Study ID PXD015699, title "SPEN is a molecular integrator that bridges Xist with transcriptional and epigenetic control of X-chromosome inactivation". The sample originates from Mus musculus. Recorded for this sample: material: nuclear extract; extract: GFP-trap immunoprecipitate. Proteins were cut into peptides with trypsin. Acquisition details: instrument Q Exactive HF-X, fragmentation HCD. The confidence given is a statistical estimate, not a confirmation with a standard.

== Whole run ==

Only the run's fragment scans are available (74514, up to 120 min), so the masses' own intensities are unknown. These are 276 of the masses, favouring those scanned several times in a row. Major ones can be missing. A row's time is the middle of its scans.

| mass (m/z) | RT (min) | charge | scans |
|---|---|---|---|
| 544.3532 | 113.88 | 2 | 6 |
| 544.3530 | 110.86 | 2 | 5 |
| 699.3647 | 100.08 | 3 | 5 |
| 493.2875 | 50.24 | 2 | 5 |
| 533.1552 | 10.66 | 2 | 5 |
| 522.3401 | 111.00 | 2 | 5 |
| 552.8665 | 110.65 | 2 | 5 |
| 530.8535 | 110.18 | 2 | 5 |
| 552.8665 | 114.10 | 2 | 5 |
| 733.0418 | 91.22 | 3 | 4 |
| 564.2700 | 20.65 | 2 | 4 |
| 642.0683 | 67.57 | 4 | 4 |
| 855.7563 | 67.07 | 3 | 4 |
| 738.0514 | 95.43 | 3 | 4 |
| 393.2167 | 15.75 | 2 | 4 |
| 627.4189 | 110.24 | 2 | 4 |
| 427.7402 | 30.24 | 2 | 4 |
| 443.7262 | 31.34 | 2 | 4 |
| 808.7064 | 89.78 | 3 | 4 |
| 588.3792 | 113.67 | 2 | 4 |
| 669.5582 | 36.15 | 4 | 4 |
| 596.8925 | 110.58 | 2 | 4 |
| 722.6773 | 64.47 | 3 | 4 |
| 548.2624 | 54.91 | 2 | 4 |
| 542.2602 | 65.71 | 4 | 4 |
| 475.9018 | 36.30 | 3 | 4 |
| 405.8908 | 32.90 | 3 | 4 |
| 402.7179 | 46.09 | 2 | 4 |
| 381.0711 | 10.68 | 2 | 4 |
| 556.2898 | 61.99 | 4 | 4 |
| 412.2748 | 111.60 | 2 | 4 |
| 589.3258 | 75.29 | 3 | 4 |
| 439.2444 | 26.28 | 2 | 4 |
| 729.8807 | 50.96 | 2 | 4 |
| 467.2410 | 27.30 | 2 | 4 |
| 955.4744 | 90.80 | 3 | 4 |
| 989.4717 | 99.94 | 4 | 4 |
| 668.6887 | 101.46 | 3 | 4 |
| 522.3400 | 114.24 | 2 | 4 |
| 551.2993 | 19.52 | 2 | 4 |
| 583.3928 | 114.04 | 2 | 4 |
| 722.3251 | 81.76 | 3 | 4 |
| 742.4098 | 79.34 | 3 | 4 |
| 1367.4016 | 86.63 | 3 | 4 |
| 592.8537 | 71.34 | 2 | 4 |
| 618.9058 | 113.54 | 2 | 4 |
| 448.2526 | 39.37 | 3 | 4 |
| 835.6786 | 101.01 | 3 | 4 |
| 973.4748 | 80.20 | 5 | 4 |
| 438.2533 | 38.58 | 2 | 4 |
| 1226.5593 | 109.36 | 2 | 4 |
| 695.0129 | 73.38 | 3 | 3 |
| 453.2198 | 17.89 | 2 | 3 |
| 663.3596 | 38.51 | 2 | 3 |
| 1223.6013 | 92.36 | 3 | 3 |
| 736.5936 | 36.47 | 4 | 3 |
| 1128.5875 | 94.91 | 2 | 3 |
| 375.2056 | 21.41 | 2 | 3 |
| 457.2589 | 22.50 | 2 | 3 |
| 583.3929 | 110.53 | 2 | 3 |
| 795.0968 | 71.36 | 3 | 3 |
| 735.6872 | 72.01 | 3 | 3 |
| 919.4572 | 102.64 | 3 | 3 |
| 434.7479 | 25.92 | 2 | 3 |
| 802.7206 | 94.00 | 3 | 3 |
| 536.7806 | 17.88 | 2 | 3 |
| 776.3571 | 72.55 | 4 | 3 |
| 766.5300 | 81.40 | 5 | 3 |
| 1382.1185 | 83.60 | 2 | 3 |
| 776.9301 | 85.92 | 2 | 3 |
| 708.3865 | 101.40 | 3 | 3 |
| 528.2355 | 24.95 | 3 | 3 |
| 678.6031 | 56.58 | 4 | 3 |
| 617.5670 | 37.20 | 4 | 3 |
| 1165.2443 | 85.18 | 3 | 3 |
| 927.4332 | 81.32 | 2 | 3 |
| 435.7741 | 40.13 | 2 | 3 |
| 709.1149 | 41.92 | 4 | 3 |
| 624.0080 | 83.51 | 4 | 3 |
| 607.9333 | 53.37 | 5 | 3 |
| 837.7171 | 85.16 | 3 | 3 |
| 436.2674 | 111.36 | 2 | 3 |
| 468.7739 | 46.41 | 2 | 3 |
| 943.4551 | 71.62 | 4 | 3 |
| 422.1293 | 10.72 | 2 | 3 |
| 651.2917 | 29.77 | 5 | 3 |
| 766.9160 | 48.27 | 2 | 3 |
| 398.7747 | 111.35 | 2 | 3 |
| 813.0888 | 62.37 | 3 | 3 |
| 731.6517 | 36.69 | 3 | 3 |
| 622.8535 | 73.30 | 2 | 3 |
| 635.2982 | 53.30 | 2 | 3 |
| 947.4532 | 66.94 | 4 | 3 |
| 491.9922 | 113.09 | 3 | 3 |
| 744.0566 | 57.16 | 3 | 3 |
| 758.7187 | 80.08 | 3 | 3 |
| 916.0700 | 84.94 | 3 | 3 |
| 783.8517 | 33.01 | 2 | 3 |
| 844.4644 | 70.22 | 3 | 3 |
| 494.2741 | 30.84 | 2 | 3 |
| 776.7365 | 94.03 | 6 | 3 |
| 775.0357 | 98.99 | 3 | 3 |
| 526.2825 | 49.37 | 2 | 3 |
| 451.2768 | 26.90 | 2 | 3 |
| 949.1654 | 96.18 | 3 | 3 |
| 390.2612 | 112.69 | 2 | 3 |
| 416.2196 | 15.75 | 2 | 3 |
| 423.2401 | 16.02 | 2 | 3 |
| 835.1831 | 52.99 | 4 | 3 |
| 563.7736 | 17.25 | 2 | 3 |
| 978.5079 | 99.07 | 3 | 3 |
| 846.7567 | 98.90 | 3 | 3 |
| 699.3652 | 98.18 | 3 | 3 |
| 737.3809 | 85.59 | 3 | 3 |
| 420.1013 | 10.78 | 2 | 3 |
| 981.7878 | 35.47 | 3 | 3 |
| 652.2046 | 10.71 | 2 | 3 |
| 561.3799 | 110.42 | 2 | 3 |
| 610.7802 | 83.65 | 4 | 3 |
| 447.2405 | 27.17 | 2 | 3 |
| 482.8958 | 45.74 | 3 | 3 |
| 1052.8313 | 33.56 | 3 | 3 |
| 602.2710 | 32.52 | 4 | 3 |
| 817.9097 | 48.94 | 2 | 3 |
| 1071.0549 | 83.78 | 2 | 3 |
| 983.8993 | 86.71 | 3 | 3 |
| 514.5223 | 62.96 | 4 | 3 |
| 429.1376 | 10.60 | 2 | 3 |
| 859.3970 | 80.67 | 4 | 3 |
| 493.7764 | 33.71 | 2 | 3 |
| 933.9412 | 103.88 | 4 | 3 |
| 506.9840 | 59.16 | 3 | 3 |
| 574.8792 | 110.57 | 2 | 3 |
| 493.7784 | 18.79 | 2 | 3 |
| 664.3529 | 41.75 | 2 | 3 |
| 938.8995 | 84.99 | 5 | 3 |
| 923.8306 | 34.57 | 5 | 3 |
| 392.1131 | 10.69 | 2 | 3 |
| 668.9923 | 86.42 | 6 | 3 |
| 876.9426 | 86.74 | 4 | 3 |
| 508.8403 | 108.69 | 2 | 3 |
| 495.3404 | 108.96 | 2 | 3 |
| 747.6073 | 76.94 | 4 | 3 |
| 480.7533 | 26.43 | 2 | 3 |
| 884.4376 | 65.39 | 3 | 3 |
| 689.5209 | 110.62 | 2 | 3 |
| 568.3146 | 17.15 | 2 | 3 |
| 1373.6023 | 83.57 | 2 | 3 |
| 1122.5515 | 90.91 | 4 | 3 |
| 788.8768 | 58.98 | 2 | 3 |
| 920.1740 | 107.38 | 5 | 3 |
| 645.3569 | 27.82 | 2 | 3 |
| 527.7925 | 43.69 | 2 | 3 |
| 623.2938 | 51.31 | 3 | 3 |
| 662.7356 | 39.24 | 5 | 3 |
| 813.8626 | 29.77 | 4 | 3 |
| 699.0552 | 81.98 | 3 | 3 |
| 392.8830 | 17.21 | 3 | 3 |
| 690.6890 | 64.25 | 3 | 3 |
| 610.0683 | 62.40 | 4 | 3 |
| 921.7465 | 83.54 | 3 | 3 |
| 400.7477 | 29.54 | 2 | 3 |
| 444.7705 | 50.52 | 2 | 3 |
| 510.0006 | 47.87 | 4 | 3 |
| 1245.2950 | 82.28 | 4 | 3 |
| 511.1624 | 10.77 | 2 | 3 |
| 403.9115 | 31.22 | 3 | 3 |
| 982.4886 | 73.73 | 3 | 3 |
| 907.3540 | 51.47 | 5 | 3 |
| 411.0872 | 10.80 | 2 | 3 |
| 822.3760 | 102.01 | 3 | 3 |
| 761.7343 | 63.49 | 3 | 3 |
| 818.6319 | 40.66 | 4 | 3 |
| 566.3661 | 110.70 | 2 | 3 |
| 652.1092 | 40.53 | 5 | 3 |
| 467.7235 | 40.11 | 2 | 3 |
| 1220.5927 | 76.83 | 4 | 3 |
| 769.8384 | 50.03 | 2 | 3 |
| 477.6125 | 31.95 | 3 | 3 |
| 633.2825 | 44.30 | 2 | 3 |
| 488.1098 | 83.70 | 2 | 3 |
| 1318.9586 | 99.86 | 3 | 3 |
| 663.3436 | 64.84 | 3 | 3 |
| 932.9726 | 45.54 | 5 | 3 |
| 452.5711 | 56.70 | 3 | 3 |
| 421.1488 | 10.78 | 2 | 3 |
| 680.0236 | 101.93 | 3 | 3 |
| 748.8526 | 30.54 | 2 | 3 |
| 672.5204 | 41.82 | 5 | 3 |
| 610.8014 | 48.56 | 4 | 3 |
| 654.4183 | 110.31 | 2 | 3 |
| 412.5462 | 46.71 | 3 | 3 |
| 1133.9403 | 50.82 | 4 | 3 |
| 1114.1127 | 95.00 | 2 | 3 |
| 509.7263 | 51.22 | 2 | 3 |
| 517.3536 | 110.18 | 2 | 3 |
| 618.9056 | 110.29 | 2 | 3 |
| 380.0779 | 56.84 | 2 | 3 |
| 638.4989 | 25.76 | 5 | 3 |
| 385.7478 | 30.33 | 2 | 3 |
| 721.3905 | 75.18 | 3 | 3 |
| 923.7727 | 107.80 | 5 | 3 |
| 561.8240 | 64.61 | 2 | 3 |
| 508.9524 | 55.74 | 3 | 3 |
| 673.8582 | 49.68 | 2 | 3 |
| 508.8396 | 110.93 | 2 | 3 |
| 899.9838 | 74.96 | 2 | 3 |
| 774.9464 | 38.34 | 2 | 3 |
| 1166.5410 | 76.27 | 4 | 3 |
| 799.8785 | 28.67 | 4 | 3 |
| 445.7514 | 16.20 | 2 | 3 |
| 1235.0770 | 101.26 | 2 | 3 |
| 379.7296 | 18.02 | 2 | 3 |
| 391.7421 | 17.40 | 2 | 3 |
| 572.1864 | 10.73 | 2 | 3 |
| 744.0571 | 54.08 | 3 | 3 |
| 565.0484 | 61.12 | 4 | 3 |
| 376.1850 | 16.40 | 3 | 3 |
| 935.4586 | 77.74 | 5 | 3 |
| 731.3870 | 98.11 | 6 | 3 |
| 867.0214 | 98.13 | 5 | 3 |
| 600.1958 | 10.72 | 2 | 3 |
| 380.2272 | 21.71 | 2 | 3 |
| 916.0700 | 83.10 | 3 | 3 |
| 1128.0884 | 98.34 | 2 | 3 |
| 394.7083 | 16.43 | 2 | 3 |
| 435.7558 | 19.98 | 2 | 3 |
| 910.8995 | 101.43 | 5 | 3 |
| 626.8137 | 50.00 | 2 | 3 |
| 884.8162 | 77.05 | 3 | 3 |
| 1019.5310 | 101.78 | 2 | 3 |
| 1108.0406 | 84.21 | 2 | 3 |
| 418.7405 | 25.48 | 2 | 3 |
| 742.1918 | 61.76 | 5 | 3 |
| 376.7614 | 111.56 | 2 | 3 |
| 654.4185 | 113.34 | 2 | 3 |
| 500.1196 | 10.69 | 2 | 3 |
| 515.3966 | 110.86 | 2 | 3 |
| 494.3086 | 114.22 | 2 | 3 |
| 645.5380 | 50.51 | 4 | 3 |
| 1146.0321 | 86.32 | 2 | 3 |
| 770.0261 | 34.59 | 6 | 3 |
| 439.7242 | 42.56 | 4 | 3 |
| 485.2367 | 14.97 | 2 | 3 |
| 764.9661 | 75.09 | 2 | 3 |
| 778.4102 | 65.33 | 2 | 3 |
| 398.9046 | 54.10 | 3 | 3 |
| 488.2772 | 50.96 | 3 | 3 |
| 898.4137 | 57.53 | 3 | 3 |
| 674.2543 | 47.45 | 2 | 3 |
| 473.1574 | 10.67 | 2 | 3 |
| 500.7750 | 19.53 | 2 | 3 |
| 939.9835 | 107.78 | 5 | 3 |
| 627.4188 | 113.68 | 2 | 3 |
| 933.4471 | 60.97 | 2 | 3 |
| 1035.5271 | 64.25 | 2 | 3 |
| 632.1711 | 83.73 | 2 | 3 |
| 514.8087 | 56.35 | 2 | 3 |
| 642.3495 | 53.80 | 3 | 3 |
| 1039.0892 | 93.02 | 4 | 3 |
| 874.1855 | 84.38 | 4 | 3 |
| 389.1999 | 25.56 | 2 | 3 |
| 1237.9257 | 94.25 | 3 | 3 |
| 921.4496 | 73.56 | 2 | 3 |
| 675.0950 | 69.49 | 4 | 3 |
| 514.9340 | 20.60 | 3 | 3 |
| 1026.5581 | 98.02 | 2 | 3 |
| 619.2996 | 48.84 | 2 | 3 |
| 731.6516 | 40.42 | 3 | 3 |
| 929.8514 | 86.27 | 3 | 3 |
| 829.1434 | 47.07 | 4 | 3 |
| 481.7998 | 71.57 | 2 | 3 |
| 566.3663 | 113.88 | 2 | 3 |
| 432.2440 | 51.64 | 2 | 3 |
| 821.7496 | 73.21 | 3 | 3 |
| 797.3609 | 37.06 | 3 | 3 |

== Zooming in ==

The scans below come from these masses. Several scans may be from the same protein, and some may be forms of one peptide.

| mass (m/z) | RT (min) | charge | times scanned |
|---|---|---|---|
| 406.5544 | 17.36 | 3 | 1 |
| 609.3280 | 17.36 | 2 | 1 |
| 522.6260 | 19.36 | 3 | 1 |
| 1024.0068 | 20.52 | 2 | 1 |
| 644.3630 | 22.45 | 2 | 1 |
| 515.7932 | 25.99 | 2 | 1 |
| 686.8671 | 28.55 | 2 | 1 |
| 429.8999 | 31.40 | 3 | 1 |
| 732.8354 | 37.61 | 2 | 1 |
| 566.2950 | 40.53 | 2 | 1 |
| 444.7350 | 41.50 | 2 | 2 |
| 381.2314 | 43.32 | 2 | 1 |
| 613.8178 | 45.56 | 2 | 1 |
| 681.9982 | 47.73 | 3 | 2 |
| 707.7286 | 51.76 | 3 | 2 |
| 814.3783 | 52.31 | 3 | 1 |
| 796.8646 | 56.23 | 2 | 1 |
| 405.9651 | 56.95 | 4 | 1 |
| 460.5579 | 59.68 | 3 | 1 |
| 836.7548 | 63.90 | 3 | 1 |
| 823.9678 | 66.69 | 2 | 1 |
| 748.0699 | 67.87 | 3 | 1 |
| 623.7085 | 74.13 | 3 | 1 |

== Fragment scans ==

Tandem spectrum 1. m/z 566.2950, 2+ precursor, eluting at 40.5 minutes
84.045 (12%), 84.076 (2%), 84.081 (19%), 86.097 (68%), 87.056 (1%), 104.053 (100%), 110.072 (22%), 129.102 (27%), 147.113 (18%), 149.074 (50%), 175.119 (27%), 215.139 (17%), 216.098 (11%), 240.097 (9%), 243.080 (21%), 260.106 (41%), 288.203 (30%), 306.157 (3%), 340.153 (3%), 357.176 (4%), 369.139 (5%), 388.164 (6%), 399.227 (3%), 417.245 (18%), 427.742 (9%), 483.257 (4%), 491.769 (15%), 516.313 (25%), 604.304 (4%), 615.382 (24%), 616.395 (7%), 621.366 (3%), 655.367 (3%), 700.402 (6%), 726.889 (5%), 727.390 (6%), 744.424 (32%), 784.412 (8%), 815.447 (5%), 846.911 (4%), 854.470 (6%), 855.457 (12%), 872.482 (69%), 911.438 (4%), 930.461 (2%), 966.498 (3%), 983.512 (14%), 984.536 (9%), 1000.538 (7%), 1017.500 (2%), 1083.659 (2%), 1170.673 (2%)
Call: MQQEVVELR
P(correct): 0.99
From: Targeting protein for Xklp2 (Tpx2, A2APB8)
Fragment matches: 84.045 immonium E-H2O, 86.097 immonium L/I, 104.053 immonium M, 175.119 y1, 243.080 b2-NH3, 260.106 b2, 288.203 y2, 357.176 int(QEV), 388.164 b3, 417.245 y3, 427.742 y7-H2O^2, 491.769 y8-H2O^2, 516.313 y4, 615.382 y5, 744.424 y6, 854.470 y7-H2O, 855.457 y7-NH3, 872.482 y7, 983.512 y8-NH3, 1000.538 y8

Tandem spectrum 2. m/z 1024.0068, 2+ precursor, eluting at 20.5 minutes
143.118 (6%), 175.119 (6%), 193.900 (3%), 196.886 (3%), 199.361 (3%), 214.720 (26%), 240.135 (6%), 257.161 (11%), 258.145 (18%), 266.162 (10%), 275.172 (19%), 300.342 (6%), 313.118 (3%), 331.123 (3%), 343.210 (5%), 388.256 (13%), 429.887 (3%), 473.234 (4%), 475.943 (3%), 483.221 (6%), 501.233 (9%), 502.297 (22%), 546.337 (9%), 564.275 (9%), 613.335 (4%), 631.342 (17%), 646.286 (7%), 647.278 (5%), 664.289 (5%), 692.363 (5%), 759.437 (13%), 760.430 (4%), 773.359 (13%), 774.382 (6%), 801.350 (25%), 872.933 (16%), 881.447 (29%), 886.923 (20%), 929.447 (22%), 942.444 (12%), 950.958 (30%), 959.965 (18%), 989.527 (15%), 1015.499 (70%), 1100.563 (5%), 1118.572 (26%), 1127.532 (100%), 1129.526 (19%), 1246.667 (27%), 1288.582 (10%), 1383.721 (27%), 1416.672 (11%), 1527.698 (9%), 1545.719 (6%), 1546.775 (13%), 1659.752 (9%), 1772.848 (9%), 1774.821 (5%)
Call: AVDNTYHKETEKENLQK
P(correct): 0.99
From: Targeting protein for Xklp2 (Tpx2, A2APB8)
Fragment matches: 143.118 a2, 257.161 y2-H2O, 258.145 a3, 266.162 int(HK), 275.172 y2, 331.123 int(DNT), 388.256 y3, 473.234 a5, 483.221 b5-H2O, 501.233 b5, 502.297 y4, 613.335 y5-H2O, 631.342 y5, 646.286 b6-H2O, 664.289 b6, 692.363 y11^2, 759.437 y6, 773.359 b13^2, 801.350 b7, 872.933 y14-NH3^2, 881.447 y14^2, 886.923 b15^2, 929.447 b8, 942.444 b16-NH3^2, 950.958 b16^2, 989.527 y8, 1015.499 p-NH3^2, 1100.563 y9-H2O, 1118.572 y9, 1246.667 y10, 1288.582 b11, 1383.721 y11, 1416.672 b12, 1527.698 b13-H2O, 1545.719 b13, 1546.775 y12, 1659.752 b14, 1772.848 b15

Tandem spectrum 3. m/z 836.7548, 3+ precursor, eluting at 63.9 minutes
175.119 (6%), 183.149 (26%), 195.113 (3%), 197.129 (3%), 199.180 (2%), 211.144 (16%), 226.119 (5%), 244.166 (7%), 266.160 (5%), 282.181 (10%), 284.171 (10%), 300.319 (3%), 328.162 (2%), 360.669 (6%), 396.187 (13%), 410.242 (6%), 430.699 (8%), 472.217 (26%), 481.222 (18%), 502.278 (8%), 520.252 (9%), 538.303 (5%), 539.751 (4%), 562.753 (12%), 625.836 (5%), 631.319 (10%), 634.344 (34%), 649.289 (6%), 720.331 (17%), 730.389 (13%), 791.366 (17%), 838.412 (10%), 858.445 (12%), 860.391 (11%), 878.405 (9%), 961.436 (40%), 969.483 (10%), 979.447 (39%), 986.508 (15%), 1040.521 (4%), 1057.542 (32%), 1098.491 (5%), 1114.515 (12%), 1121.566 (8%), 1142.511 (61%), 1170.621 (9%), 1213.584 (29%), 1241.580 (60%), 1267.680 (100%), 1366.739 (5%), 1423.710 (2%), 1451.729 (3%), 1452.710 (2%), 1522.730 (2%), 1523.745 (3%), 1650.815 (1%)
Call: RTFDEAASTYVPIAQQVEAFHK
P(correct): 0.99
From: Targeting protein for Xklp2 (Tpx2, A2APB8)
Fragment matches: 183.149 int(PI-CO), 197.129 int(VP), 211.144 int(PI), 266.160 y2-H2O, 282.181 int(PIA), 284.171 y2, 328.162 int(AQQ), 360.669 b6^2, 396.187 b7^2, 410.242 int(PIAQ), 430.699 b8-H2O^2, 481.222 b9-H2O^2, 502.278 y4, 520.252 b4, 562.753 b10-H2O^2, 625.836 y11-NH3^2, 631.319 y5, 634.344 y11^2, 649.289 b5, 720.331 b6, 730.389 y6, 791.366 b7, 858.445 y7, 860.391 b8-H2O, 878.405 b8, 961.436 b9-H2O, 969.483 y8-NH3, 979.447 b9, 986.508 y8, 1040.521 y9-NH3, 1057.542 y9, 1114.515 a10, 1142.511 b10, 1170.621 y10, 1213.584 a11, 1241.580 b11, 1267.680 y11, 1366.739 y12, 1451.729 b13, 1650.815 b15

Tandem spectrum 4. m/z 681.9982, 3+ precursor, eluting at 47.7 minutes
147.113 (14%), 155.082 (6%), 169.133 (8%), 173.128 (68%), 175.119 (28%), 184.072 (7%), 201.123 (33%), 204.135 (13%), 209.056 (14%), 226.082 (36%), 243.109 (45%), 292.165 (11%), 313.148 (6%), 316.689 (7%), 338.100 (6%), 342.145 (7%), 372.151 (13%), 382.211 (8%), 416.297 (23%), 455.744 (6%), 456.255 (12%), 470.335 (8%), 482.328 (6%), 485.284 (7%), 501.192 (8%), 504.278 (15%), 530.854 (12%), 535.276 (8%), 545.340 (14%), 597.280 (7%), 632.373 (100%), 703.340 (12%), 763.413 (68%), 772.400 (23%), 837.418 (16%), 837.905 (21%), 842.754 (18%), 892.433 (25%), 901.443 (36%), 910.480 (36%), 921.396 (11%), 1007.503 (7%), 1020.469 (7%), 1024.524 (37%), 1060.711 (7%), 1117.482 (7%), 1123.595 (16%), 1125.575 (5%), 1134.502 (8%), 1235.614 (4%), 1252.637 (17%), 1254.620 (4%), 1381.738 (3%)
Call: NQEEYKEVNFMSELRK
P(correct): 0.99
From: Targeting protein for Xklp2 (Tpx2, A2APB8)
Fragment matches: 147.113 y1, 226.082 b2-NH3, 243.109 b2, 292.165 int(YK), 316.689 y5^2, 372.151 b3, 382.211 y6^2, 416.297 y3, 455.744 y7^2, 501.192 b4, 545.340 y4, 632.373 y5, 763.413 y6, 772.400 y12^2, 892.433 y14-H2O^2, 901.443 y14^2, 910.480 y7, 921.396 b7, 1007.503 y8-NH3, 1020.469 b8, 1024.524 y8, 1117.482 b9-NH3, 1123.595 y9, 1134.502 b9, 1235.614 y10-NH3, 1252.637 y10

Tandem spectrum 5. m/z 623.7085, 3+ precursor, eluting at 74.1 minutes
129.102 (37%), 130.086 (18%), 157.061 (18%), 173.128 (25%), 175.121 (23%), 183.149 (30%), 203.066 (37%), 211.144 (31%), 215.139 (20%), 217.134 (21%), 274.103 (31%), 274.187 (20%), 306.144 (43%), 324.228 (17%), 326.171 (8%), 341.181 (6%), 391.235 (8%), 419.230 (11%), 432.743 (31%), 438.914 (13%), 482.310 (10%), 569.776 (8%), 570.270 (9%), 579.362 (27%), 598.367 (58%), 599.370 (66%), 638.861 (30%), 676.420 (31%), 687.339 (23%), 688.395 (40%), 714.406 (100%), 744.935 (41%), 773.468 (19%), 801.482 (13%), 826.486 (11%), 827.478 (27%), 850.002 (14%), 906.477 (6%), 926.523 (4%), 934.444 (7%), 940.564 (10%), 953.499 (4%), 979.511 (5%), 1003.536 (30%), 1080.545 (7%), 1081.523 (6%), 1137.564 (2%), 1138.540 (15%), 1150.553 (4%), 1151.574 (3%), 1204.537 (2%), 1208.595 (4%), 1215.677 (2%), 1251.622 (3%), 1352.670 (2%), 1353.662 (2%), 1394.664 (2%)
Call: GLPLLVALLDHPRAEVR
P(correct): 0.99
From: Splicing regulator ARVCF (Arvcf, P98203)
Fragment matches: 175.121 y1, 274.187 y2, 432.743 y7^2, 638.861 y11^2, 688.395 y12^2, 744.935 y13^2, 801.482 y14^2, 850.002 y15^2, 979.511 y8
Apparently also in the isolation window: DYRLQQLALGRLPPPPPPPLPR (4+, m/z 623.61): 482.310 y4, 579.362 y5, 676.420 y6, 773.468 y7

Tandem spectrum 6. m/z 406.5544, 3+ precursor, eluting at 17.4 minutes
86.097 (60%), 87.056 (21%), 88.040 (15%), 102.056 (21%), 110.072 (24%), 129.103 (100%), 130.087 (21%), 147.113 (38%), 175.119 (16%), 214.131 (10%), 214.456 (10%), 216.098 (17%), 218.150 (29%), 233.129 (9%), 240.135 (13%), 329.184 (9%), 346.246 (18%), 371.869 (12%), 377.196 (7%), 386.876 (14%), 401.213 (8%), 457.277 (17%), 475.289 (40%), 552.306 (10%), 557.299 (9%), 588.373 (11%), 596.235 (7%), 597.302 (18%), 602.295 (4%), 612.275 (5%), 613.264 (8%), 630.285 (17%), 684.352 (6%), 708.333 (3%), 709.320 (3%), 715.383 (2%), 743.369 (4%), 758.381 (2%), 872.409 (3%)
Call: NERETLEKAK
P(correct): 0.99
From: Targeting protein for Xklp2 (Tpx2, A2APB8)
Fragment matches: 86.097 immonium L/I, 87.056 a1, 102.056 immonium E, 129.103 y1-H2O, 130.087 y1-NH3, 147.113 y1, 216.098 a2, 218.150 y2, 329.184 int(EKA), 346.246 y3, 457.277 y4-H2O, 475.289 y4, 552.306 y9^2, 588.373 y5, 612.275 b5-H2O, 613.264 b5-NH3, 630.285 b5, 743.369 b6, 872.409 b7

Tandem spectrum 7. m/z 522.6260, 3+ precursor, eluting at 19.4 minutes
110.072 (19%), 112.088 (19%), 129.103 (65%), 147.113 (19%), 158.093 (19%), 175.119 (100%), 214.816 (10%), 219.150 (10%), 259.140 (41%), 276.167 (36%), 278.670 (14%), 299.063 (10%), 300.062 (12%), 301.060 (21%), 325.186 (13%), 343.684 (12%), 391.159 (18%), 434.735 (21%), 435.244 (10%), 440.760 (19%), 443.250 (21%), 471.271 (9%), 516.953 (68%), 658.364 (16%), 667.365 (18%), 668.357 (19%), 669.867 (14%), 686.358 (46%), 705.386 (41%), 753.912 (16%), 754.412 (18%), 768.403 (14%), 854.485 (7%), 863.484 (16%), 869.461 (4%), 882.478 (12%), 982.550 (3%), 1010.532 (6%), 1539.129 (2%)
Call: RAVSGNTPVQPQRR
P(correct): 0.99
From: Targeting protein for Xklp2 (Tpx2, A2APB8)
Fragment matches: 112.088 immonium R-NH3, 158.093 y1-NH3, 175.119 y1, 278.670 y4^2, 325.186 int(PVQ), 343.684 b7^2, 440.760 y7^2, 471.271 b5, 516.953 p-NH3^3, 658.364 a7, 667.365 y5-NH3, 669.867 y12^2, 686.358 b7, 705.386 y13^2, 854.485 a9, 863.484 y7-NH3, 882.478 b9, 982.550 a10, 1010.532 b10

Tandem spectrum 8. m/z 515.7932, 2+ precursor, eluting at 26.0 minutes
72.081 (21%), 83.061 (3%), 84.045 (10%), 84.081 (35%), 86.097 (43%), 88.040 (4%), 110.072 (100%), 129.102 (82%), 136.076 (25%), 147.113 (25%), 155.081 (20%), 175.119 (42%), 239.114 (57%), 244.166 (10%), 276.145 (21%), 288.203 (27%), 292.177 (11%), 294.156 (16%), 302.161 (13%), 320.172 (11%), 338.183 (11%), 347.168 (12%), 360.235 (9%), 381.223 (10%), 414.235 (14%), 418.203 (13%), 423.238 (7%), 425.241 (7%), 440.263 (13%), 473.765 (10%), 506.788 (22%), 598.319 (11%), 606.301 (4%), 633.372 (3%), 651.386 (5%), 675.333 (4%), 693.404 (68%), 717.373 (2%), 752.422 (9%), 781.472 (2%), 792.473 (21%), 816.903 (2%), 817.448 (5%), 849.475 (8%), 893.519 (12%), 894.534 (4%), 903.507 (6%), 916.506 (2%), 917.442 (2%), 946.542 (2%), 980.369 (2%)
Call: HTVPGVPPAR
P(correct): 0.99
From: Targeting protein for Xklp2 (Tpx2, A2APB8)
Fragment matches: 72.081 immonium V, 110.072 immonium H, 155.081 int(PG), 175.119 y1, 239.114 b2, 320.172 b3-H2O, 338.183 b3, 423.238 y4-NH3, 440.263 y4, 506.788 p-H2O^2, 693.404 y7, 792.473 y8, 893.519 y9

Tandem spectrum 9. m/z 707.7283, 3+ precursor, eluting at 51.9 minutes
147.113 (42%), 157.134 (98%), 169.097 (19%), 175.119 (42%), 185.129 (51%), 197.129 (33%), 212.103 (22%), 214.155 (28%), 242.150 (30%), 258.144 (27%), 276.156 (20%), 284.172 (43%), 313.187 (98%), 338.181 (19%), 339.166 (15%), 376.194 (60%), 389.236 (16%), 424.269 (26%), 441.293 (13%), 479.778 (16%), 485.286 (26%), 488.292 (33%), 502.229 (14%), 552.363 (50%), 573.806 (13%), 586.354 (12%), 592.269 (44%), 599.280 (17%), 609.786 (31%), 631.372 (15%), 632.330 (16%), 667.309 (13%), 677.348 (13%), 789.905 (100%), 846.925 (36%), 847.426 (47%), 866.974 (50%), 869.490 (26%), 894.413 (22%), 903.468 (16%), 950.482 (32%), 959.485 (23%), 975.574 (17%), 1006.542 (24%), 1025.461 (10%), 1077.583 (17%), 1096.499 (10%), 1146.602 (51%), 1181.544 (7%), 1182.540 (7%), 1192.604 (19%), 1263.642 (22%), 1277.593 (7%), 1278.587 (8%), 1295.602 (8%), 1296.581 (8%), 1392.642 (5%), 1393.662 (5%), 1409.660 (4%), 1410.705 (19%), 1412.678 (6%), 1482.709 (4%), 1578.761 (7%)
Call: RAPVKPPTQPVGFDLEIEK
P(correct): 0.90
From: Targeting protein for Xklp2 (Tpx2, A2APB8)
Fragment matches: 147.113 y1, 258.144 y2-H2O, 276.156 y2, 389.236 y3, 424.269 b4, 479.778 b9-NH3^2, 488.292 b9^2, 552.363 b5, 573.806 y10^2, 586.354 b11^2, 631.372 y5, 866.974 b16^2, 950.482 y8, 975.574 b9, 1146.602 y10

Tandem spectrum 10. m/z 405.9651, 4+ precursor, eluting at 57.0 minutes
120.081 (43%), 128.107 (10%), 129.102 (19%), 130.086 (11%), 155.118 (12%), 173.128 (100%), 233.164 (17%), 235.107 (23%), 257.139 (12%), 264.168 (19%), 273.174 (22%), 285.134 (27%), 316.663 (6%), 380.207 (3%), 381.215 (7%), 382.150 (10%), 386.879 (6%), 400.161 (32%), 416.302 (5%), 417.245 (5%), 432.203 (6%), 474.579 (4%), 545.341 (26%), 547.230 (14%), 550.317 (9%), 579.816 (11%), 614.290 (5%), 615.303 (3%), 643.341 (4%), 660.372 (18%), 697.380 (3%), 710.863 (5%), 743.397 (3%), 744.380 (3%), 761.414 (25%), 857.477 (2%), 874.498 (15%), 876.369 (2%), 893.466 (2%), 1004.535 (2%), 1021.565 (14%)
Call: TVDFHFLTDERIK
P(correct): 0.99
From: Targeting protein for Xklp2 (Tpx2, A2APB8)
Fragment matches: 120.081 immonium F, 129.102 y1-H2O, 130.086 y1-NH3, 173.128 a2, 257.139 int(FH-CO), 264.168 y4-H2O^2, 273.174 y4^2, 285.134 int(FH), 381.215 y6^2, 386.879 y9^3, 400.161 int(DFH), 416.302 y3, 432.203 int(FHF), 545.341 y4, 547.230 int(DFHF), 579.816 y9^2, 643.341 y5-NH3, 660.372 y5, 710.863 y11^2, 743.397 y6-H2O, 744.380 y6-NH3, 761.414 y6, 857.477 y7-NH3, 874.498 y7, 1004.535 y8-NH3, 1021.565 y8

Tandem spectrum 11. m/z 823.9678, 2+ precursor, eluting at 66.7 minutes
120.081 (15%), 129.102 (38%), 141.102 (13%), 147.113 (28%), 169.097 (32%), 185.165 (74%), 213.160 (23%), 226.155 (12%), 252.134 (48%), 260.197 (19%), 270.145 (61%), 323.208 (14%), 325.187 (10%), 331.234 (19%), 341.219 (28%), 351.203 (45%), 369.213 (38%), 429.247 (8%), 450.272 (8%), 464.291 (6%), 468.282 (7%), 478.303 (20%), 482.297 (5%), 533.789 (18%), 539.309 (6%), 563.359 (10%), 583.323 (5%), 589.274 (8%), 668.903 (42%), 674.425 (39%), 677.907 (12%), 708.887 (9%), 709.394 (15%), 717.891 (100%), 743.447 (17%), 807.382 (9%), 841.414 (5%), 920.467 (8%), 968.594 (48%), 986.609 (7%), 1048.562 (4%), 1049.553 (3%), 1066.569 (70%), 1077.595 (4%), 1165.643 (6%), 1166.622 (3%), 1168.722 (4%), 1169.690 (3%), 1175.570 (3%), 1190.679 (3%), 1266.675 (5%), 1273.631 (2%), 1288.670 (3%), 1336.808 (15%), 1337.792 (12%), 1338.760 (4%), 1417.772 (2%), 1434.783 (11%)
Call: VIPATVPKS[Phospho]PVFALK
P(correct): 0.99
From: Targeting protein for Xklp2 (Tpx2, A2APB8)
Fragment matches: 120.081 immonium F, 129.102 y1-H2O, 141.102 int(PA-CO), 147.113 y1, 169.097 int(PA), 185.165 a2, 213.160 b2, 226.155 int(PK), 252.134 int(PAT-H2O), 260.197 y2, 270.145 int(PAT), 331.234 y3, 369.213 int(PATV), 464.291 b5-H2O, 478.303 y4, 482.297 b5, 533.789 y9^2, 563.359 b6-H2O, 583.323 y10^2, 589.274 int(PKS[Phospho]PV), 668.903 y13-H3PO4^2, 674.425 y6, 708.887 y13-H2O^2, 709.394 y13-H2O^2 M+1, 717.891 y13^2, 743.447 y7-H3PO4, 968.594 y9-H3PO4, 1048.562 y9-H2O, 1049.553 y9-NH3, 1066.569 y9, 1165.643 y10, 1266.675 y11, 1336.808 y13-H3PO4, 1434.783 y13

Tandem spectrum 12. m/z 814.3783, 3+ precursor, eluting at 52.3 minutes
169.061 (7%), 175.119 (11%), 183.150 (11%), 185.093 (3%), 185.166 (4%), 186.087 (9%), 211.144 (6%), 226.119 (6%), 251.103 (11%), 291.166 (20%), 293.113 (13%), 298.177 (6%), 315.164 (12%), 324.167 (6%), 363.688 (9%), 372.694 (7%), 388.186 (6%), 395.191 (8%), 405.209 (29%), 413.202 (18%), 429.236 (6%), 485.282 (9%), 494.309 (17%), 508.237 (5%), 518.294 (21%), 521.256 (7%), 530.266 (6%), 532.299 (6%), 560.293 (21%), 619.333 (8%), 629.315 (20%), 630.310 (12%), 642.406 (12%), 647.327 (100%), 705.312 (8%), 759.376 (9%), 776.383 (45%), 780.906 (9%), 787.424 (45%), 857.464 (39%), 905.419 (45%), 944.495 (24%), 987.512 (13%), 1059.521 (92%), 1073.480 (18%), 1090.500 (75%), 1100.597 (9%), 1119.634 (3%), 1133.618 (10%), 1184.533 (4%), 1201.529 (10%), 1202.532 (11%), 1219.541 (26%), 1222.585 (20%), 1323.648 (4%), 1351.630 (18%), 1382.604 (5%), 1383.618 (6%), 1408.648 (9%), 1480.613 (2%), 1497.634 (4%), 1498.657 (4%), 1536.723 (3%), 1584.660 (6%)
Call: RQQFSPLSDYEGQEEELNGSK
P(correct): 0.99
From: Protein TASOR (Tasor, Q69ZR9)
Fragment matches: 183.150 int(PL-CO), 185.093 int(SP), 186.087 int(GQ), 211.144 int(PL), 291.166 y3, 293.113 int(YE), 298.177 int(SPL), 315.164 b5-H2O^2, 324.167 b5^2, 363.688 b6-H2O^2, 372.694 b6^2, 388.186 y4-NH3, 405.209 y4, 413.202 int(PLSD), 429.236 b7^2, 508.237 y9-H2O^2, 518.294 y5, 521.256 b9-H2O^2, 530.266 b9^2, 532.299 a4, 560.293 b4, 619.333 a5, 629.315 b5-H2O, 647.327 b5, 705.312 int(PLSDYE), 776.383 y7, 857.464 b7, 905.419 y8, 944.495 b8, 1059.521 b9, 1073.480 y10-NH3, 1090.500 y10, 1201.529 y11-H2O, 1202.532 y11-H2O M+1, 1219.541 y11, 1222.585 b10, 1351.630 b11, 1382.604 y12, 1383.618 y12 M+1, 1408.648 b12, 1480.613 y13-NH3, 1497.634 y13, 1536.723 b13, 1584.660 y14

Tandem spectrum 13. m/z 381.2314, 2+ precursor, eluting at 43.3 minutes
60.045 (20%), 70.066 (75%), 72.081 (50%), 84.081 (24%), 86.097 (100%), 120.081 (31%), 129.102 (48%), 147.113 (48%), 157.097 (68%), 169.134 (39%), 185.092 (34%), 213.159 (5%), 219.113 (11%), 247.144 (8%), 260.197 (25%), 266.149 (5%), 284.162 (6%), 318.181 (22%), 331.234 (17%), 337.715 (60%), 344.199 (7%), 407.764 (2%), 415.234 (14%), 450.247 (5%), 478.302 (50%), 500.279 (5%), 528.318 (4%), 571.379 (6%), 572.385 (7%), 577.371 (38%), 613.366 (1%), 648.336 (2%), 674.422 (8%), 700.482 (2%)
Against scan 11, this peptide measures about 885.47 Da lighter. Recurring here: that scan's y1, y2, y3, y4 and y6.
Call: SPVFALK
P(correct): 0.99
From: Targeting protein for Xklp2 (Tpx2, A2APB8)
Fragment matches: 60.045 a1, 70.066 immonium P, 72.081 immonium V, 84.081 immonium K-NH3, 86.097 immonium L/I, 120.081 immonium F, 129.102 y1-H2O, 147.113 y1, 157.097 a2, 185.092 b2, 219.113 int(FA), 247.144 int(VF), 260.197 y2, 266.149 b3-H2O, 284.162 b3, 318.181 int(VFA), 331.234 y3, 337.715 y6^2, 344.199 int(PVF), 415.234 int(PVFA), 478.302 y4, 528.318 int(PVFAL), 577.371 y5, 674.422 y6

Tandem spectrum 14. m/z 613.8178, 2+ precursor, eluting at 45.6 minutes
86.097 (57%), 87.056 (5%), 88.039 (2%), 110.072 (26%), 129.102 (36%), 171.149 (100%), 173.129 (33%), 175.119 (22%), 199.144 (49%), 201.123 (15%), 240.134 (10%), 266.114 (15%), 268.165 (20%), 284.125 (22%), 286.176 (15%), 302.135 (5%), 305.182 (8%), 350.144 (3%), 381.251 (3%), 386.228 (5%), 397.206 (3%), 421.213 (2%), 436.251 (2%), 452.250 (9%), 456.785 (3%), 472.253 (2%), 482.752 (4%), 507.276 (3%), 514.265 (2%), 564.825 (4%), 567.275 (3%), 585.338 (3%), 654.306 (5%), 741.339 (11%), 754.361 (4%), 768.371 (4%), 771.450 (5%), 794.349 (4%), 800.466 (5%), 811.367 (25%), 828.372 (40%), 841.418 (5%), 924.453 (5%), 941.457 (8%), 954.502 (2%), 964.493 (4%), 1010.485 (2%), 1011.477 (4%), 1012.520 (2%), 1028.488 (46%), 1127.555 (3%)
Call: VVSISSSDFSAK
P(correct): 0.99
From: Protein TASOR (Tasor, Q69ZR9)
Fragment matches: 86.097 immonium L/I, 88.039 immonium D, 129.102 y1-H2O, 171.149 a2, 199.144 b2, 201.123 y2-NH3, 268.165 b3-H2O, 286.176 b3, 305.182 y3, 381.251 b4-H2O, 452.250 y4, 567.275 y5, 654.306 y6, 741.339 y7, 828.372 y8, 941.457 y9, 1010.485 y10-H2O, 1028.488 y10, 1127.555 y11

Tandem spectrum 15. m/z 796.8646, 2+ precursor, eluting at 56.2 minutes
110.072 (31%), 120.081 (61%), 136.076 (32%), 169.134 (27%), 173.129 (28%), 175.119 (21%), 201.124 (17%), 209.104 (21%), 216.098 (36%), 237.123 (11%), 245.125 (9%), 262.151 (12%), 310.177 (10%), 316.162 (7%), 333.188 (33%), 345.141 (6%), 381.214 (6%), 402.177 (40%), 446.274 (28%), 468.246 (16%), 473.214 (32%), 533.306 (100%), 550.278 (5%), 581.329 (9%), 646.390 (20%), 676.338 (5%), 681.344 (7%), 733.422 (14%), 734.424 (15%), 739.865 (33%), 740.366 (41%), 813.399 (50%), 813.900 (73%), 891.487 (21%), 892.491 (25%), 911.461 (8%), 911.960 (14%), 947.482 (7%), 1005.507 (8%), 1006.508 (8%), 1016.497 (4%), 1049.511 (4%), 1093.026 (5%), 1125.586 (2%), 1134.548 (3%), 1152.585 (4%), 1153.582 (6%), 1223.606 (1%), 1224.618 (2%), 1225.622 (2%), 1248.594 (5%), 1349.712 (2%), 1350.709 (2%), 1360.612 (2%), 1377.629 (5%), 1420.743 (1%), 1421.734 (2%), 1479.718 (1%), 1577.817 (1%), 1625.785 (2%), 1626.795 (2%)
Call: SQENENYFLSAYK
P(correct): 0.99
From: Protein TASOR (Tasor, Q69ZR9)
Fragment matches: 120.081 immonium F, 136.076 immonium Y, 216.098 b2, 310.177 y2, 345.141 b3, 381.214 y3, 468.246 y4, 581.329 y5, 1005.507 y8, 1006.508 y8 M+1, 1134.548 y9, 1248.594 y10, 1360.612 y11-NH3, 1377.629 y11

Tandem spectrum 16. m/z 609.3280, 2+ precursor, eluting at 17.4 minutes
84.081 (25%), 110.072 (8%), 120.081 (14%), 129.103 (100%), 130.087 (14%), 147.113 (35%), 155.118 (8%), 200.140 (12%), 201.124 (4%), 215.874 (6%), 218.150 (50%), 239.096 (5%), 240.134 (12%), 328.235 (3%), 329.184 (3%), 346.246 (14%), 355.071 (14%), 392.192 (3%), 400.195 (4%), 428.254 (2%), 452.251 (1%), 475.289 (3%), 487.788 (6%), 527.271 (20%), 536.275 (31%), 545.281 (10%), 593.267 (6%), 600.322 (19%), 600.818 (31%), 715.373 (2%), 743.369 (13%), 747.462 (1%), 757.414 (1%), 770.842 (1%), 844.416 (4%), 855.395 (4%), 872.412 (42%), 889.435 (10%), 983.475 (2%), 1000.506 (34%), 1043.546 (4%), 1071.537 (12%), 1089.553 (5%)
The same neutral mass as scan 6, in a different charge state and at about the same time. Recurring here: that scan's b6, b7, y1, y2, y3 and y4.
Call: NERETLEKAK
P(correct): 0.99
From: Targeting protein for Xklp2 (Tpx2, A2APB8)
Fragment matches: 84.081 immonium K-NH3, 129.103 y1-H2O, 130.087 y1-NH3, 147.113 y1, 200.140 y2-H2O, 201.124 y2-NH3, 218.150 y2, 328.235 y3-H2O, 329.184 int(EKA), 346.246 y3, 400.195 b3, 475.289 y4, 487.788 y8^2, 527.271 b9-H2O^2, 536.275 b9^2, 600.322 p-H2O^2, 600.818 p-NH3^2, 715.373 a6, 743.369 b6, 844.416 a7, 872.412 b7, 983.475 b8-NH3, 1000.506 b8, 1043.546 a9, 1071.537 b9

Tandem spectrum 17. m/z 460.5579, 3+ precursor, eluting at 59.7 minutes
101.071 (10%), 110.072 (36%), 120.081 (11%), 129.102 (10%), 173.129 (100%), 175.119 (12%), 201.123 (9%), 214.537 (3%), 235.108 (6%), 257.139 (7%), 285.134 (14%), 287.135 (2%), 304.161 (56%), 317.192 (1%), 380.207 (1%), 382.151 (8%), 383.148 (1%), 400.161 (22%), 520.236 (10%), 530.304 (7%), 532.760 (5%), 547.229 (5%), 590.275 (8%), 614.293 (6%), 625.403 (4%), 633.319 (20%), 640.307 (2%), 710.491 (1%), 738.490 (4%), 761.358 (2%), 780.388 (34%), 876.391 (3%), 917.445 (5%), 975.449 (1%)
Compared with scan 10, the neutral mass is about 241.18 Da lighter. Shifted by that mass: that scan's y3 to 175.119 (y1 here), y4 to 304.161 (y2 here), y6 to 520.236 (y4 here), y7 to 633.319 (y5 here), y8 to 780.388 (y6 here).
Call: TVDFHFLTDER
P(correct): 0.99
From: Targeting protein for Xklp2 (Tpx2, A2APB8)
Fragment matches: 110.072 immonium H, 120.081 immonium F, 173.129 a2, 175.119 y1, 201.123 b2, 257.139 int(FH-CO), 285.134 int(FH), 287.135 y2-NH3, 304.161 y2, 400.161 int(DFH), 520.236 y4, 532.760 y8^2, 547.229 int(DFHF), 590.275 y9^2, 633.319 y5, 780.388 y6, 917.445 y7
Apparently also in the isolation window: LRELLIIGGVAAR (3+, m/z 460.96): 317.192 y3, 530.304 y6, 625.403 b5, 738.490 b6

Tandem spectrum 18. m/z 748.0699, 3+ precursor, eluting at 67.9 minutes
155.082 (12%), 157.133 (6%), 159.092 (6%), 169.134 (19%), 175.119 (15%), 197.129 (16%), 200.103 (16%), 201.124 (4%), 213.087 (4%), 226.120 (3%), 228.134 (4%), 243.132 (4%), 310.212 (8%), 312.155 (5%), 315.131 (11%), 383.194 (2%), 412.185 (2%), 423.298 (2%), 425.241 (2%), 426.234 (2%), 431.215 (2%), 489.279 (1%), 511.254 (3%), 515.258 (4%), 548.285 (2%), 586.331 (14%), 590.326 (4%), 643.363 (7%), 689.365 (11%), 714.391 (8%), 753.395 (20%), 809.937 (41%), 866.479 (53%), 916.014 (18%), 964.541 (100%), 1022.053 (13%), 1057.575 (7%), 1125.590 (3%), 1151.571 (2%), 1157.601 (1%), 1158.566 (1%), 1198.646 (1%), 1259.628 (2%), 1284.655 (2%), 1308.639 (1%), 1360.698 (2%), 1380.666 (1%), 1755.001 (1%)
Call: GAADPVLLQTQVQEGFGSLRR
P(correct): 0.90
From: SAC3 domain-containing protein 1 (Sac3d1, A6H687)
Fragment matches: 169.134 int(PV-CO), 175.119 y1, 197.129 int(PV), 200.103 b3, 201.124 int(SL), 213.087 int(DP), 228.134 int(QV), 310.212 int(PVL), 312.155 int(DPV), 315.131 b4, 383.194 int(ADPV), 412.185 b5, 423.298 int(PVLL), 425.241 int(DPVL), 511.254 b6, 689.365 y12^2, 753.395 y13^2, 809.937 y14^2, 866.479 y15^2, 916.014 y16^2, 964.541 y17^2, 1022.053 y18^2, 1057.575 y19^2, 1360.698 y12-NH3

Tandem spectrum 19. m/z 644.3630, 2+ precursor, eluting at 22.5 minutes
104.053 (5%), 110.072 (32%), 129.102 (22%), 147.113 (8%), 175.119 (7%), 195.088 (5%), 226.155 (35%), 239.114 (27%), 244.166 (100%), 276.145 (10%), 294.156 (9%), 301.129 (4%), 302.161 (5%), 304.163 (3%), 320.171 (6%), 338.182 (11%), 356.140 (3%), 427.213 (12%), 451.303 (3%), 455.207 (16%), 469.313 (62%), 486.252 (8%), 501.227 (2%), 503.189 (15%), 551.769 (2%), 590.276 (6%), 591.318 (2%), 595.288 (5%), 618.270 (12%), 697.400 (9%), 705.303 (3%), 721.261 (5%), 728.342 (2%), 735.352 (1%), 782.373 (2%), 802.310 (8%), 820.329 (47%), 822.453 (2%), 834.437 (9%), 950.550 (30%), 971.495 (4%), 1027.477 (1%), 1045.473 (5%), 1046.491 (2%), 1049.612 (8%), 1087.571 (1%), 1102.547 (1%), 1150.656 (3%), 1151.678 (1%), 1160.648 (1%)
Compared with scan 8, this peptide measures about 257.14 Da heavier. Shared peaks include that scan's b2 and b3. Moved by the same mass: that scan's y4 to 697.400 (y6 here), y7 to 950.550 (y9 here), y8 to 1049.612 (y10 here), y9 to 1150.656 (y11 here).
Call: HTVPGVPPAREK
P(correct): 0.90
From: Targeting protein for Xklp2 (Tpx2, A2APB8)
Fragment matches: 110.072 immonium H, 129.102 y1-H2O, 147.113 y1, 239.114 b2, 320.171 b3-H2O, 338.182 b3, 697.400 y6, 950.550 y9, 1049.612 y10, 1150.656 y11

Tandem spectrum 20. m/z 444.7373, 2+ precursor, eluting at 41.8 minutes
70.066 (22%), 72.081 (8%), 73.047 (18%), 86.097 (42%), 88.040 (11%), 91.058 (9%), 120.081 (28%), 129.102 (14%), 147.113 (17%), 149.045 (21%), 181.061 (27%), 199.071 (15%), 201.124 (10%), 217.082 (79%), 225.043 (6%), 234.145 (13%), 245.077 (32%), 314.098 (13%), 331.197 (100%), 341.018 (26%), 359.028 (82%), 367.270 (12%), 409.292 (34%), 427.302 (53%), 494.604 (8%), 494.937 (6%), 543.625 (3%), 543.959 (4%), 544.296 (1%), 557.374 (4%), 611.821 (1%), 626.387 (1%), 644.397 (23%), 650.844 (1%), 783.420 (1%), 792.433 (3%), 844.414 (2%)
Call: DESLLPSK
P(correct): 0.99
From: Targeting protein for Xklp2 (Tpx2, A2APB8)
Fragment matches: 70.066 immonium P, 86.097 immonium L/I, 88.040 a1, 129.102 y1-H2O, 147.113 y1, 201.124 int(SL), 217.082 a2, 234.145 y2, 245.077 b2, 314.098 b3-H2O, 331.197 y3, 626.387 y6-H2O, 644.397 y6

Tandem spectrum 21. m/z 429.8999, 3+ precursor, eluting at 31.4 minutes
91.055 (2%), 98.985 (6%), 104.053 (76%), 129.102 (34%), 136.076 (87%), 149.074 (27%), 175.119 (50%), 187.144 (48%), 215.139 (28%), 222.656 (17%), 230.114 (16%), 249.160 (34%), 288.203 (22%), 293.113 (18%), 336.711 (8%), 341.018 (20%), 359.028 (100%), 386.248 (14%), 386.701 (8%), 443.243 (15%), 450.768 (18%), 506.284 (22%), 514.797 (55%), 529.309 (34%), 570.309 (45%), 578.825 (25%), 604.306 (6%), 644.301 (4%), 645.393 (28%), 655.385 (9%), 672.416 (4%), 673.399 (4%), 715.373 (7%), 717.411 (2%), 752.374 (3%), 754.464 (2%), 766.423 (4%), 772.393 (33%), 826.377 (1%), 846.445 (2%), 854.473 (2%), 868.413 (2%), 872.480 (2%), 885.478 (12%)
Call: MQQEVVELRR
P(correct): 0.99
From: Targeting protein for Xklp2 (Tpx2, A2APB8)
Fragment matches: 104.053 immonium M, 175.119 y1, 222.656 y3^2, 336.711 y5^2, 386.248 y6^2, 450.768 y7^2, 506.284 y8-NH3^2, 514.797 y8^2, 570.309 y9-NH3^2, 578.825 y9^2, 655.385 y5-NH3, 672.416 y5, 754.464 y6-NH3, 826.377 b7-H2O
Apparently also in the isolation window: LYELGGEPERK (3+, m/z 430.89): 529.309 y4, 715.373 y6, 772.393 y7, 885.478 y8

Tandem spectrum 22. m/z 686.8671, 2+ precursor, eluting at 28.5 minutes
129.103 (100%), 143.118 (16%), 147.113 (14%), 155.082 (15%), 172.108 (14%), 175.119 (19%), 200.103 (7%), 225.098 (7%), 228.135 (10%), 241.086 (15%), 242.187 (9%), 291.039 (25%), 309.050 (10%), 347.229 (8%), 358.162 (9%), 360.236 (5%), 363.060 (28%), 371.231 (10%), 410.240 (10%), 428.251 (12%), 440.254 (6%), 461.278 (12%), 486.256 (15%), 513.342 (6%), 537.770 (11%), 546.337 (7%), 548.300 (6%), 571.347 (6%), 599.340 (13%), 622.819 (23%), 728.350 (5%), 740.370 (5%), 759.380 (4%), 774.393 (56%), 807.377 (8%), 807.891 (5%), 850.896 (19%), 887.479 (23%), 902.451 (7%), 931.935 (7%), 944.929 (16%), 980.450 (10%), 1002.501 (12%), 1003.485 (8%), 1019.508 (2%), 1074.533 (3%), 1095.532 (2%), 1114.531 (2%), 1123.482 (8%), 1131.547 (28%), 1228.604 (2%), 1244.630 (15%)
Call: KLEDLPENMRK
P(correct): 0.99
From: Protein TASOR (Tasor, Q69ZR9)
Fragment matches: 129.103 y1-H2O, 147.113 y1, 242.187 b2, 358.162 int(LED), 371.231 b3, 486.256 b4, 548.300 y4, 571.347 a5, 599.340 b5, 622.819 y10^2, 774.393 y6, 887.479 y7, 1002.501 y8, 1114.531 y9-NH3, 1131.547 y9, 1244.630 y10

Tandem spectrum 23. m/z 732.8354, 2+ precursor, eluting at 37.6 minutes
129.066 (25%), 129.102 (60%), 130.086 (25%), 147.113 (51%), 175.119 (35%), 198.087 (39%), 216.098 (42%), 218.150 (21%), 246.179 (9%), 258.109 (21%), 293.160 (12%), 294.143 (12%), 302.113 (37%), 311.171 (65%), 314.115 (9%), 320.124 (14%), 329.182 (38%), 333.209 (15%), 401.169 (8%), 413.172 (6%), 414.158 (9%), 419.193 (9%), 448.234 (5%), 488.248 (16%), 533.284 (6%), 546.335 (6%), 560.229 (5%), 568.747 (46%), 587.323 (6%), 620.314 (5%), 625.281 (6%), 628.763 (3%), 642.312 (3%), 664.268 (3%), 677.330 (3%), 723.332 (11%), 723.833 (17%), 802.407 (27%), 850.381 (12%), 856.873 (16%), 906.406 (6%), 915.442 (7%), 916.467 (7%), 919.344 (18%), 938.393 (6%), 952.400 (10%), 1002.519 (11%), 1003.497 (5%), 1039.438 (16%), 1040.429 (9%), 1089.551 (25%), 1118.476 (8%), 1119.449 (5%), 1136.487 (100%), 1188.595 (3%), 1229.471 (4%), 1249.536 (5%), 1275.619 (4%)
Call: QSIPSNDCSSLDAK
P(correct): 0.99
From: Targeting protein for Xklp2 (Tpx2, A2APB8)
Fragment matches: 129.102 y1-H2O, 130.086 y1-NH3, 147.113 y1, 198.087 b2-H2O, 216.098 b2, 218.150 y2, 311.171 b3-H2O, 329.182 b3, 414.158 int(PSND), 560.229 y11-NH3^2, 568.747 y11^2, 723.332 y7, 723.833 p-H2O^2, 952.400 y9, 1039.438 y10, 1118.476 y11-H2O, 1119.449 y11-NH3, 1136.487 y11

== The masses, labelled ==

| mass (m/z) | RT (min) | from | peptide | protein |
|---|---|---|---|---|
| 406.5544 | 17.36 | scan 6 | NERETLEKAK | Tpx2 |
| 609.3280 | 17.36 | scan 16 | NERETLEKAK | Tpx2 |
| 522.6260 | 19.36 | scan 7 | RAVSGNTPVQPQRR | Tpx2 |
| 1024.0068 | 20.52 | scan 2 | AVDNTYHKETEKENLQK | Tpx2 |
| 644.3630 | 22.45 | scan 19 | HTVPGVPPAREK | Tpx2 |
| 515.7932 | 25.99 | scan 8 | HTVPGVPPAR | Tpx2 |
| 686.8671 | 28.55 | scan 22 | KLEDLPENMRK | Tasor |
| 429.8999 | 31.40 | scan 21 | MQQEVVELRR | Tpx2 |
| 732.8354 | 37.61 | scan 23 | QSIPSNDCSSLDAK | Tpx2 |
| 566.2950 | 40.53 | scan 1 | MQQEVVELR | Tpx2 |
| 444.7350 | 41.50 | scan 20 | DESLLPSK | Tpx2 |
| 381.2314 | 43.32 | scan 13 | SPVFALK | Tpx2 |
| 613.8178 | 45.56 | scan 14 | VVSISSSDFSAK | Tasor |
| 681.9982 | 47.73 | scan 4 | NQEEYKEVNFMSELRK | Tpx2 |
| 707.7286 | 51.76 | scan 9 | RAPVKPPTQPVGFDLEIEK | Tpx2 |
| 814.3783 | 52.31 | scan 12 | RQQFSPLSDYEGQEEELNGSK | Tasor |
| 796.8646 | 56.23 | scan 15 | SQENENYFLSAYK | Tasor |
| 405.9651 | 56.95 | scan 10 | TVDFHFLTDERIK | Tpx2 |
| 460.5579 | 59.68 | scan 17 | TVDFHFLTDER | Tpx2 |
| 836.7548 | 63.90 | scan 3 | RTFDEAASTYVPIAQQVEAFHK | Tpx2 |
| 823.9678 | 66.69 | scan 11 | VIPATVPKS[Phospho]PVFALK | Tpx2 |
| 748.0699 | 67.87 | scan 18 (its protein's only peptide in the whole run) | GAADPVLLQTQVQEGFGSLRR | Sac3d1 (rests on one peptide) |
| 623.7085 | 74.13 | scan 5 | GLPLLVALLDHPRAEVR | Arvcf |

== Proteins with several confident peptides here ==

- Scans 1, 2, 3, 4, 6, 7, 8, 9, 10, 11, 13, 16, 17, 19, 20, 21 and 23: 16 peptides of Targeting protein for Xklp2 (Tpx2, A2APB8). These scans cover residues 76-120, 184-193, 196-207, 223-232, 259-271, 276-291, 317-338, 351-358, 421-439 and 478-492 of its 745 residues.
- Scans 12, 14, 15 and 22: 4 peptides of Protein TASOR (Tasor, Q69ZR9). These scans cover residues 624-644, 708-718, 1076-1087 and 1588-1600 of its 1610 residues.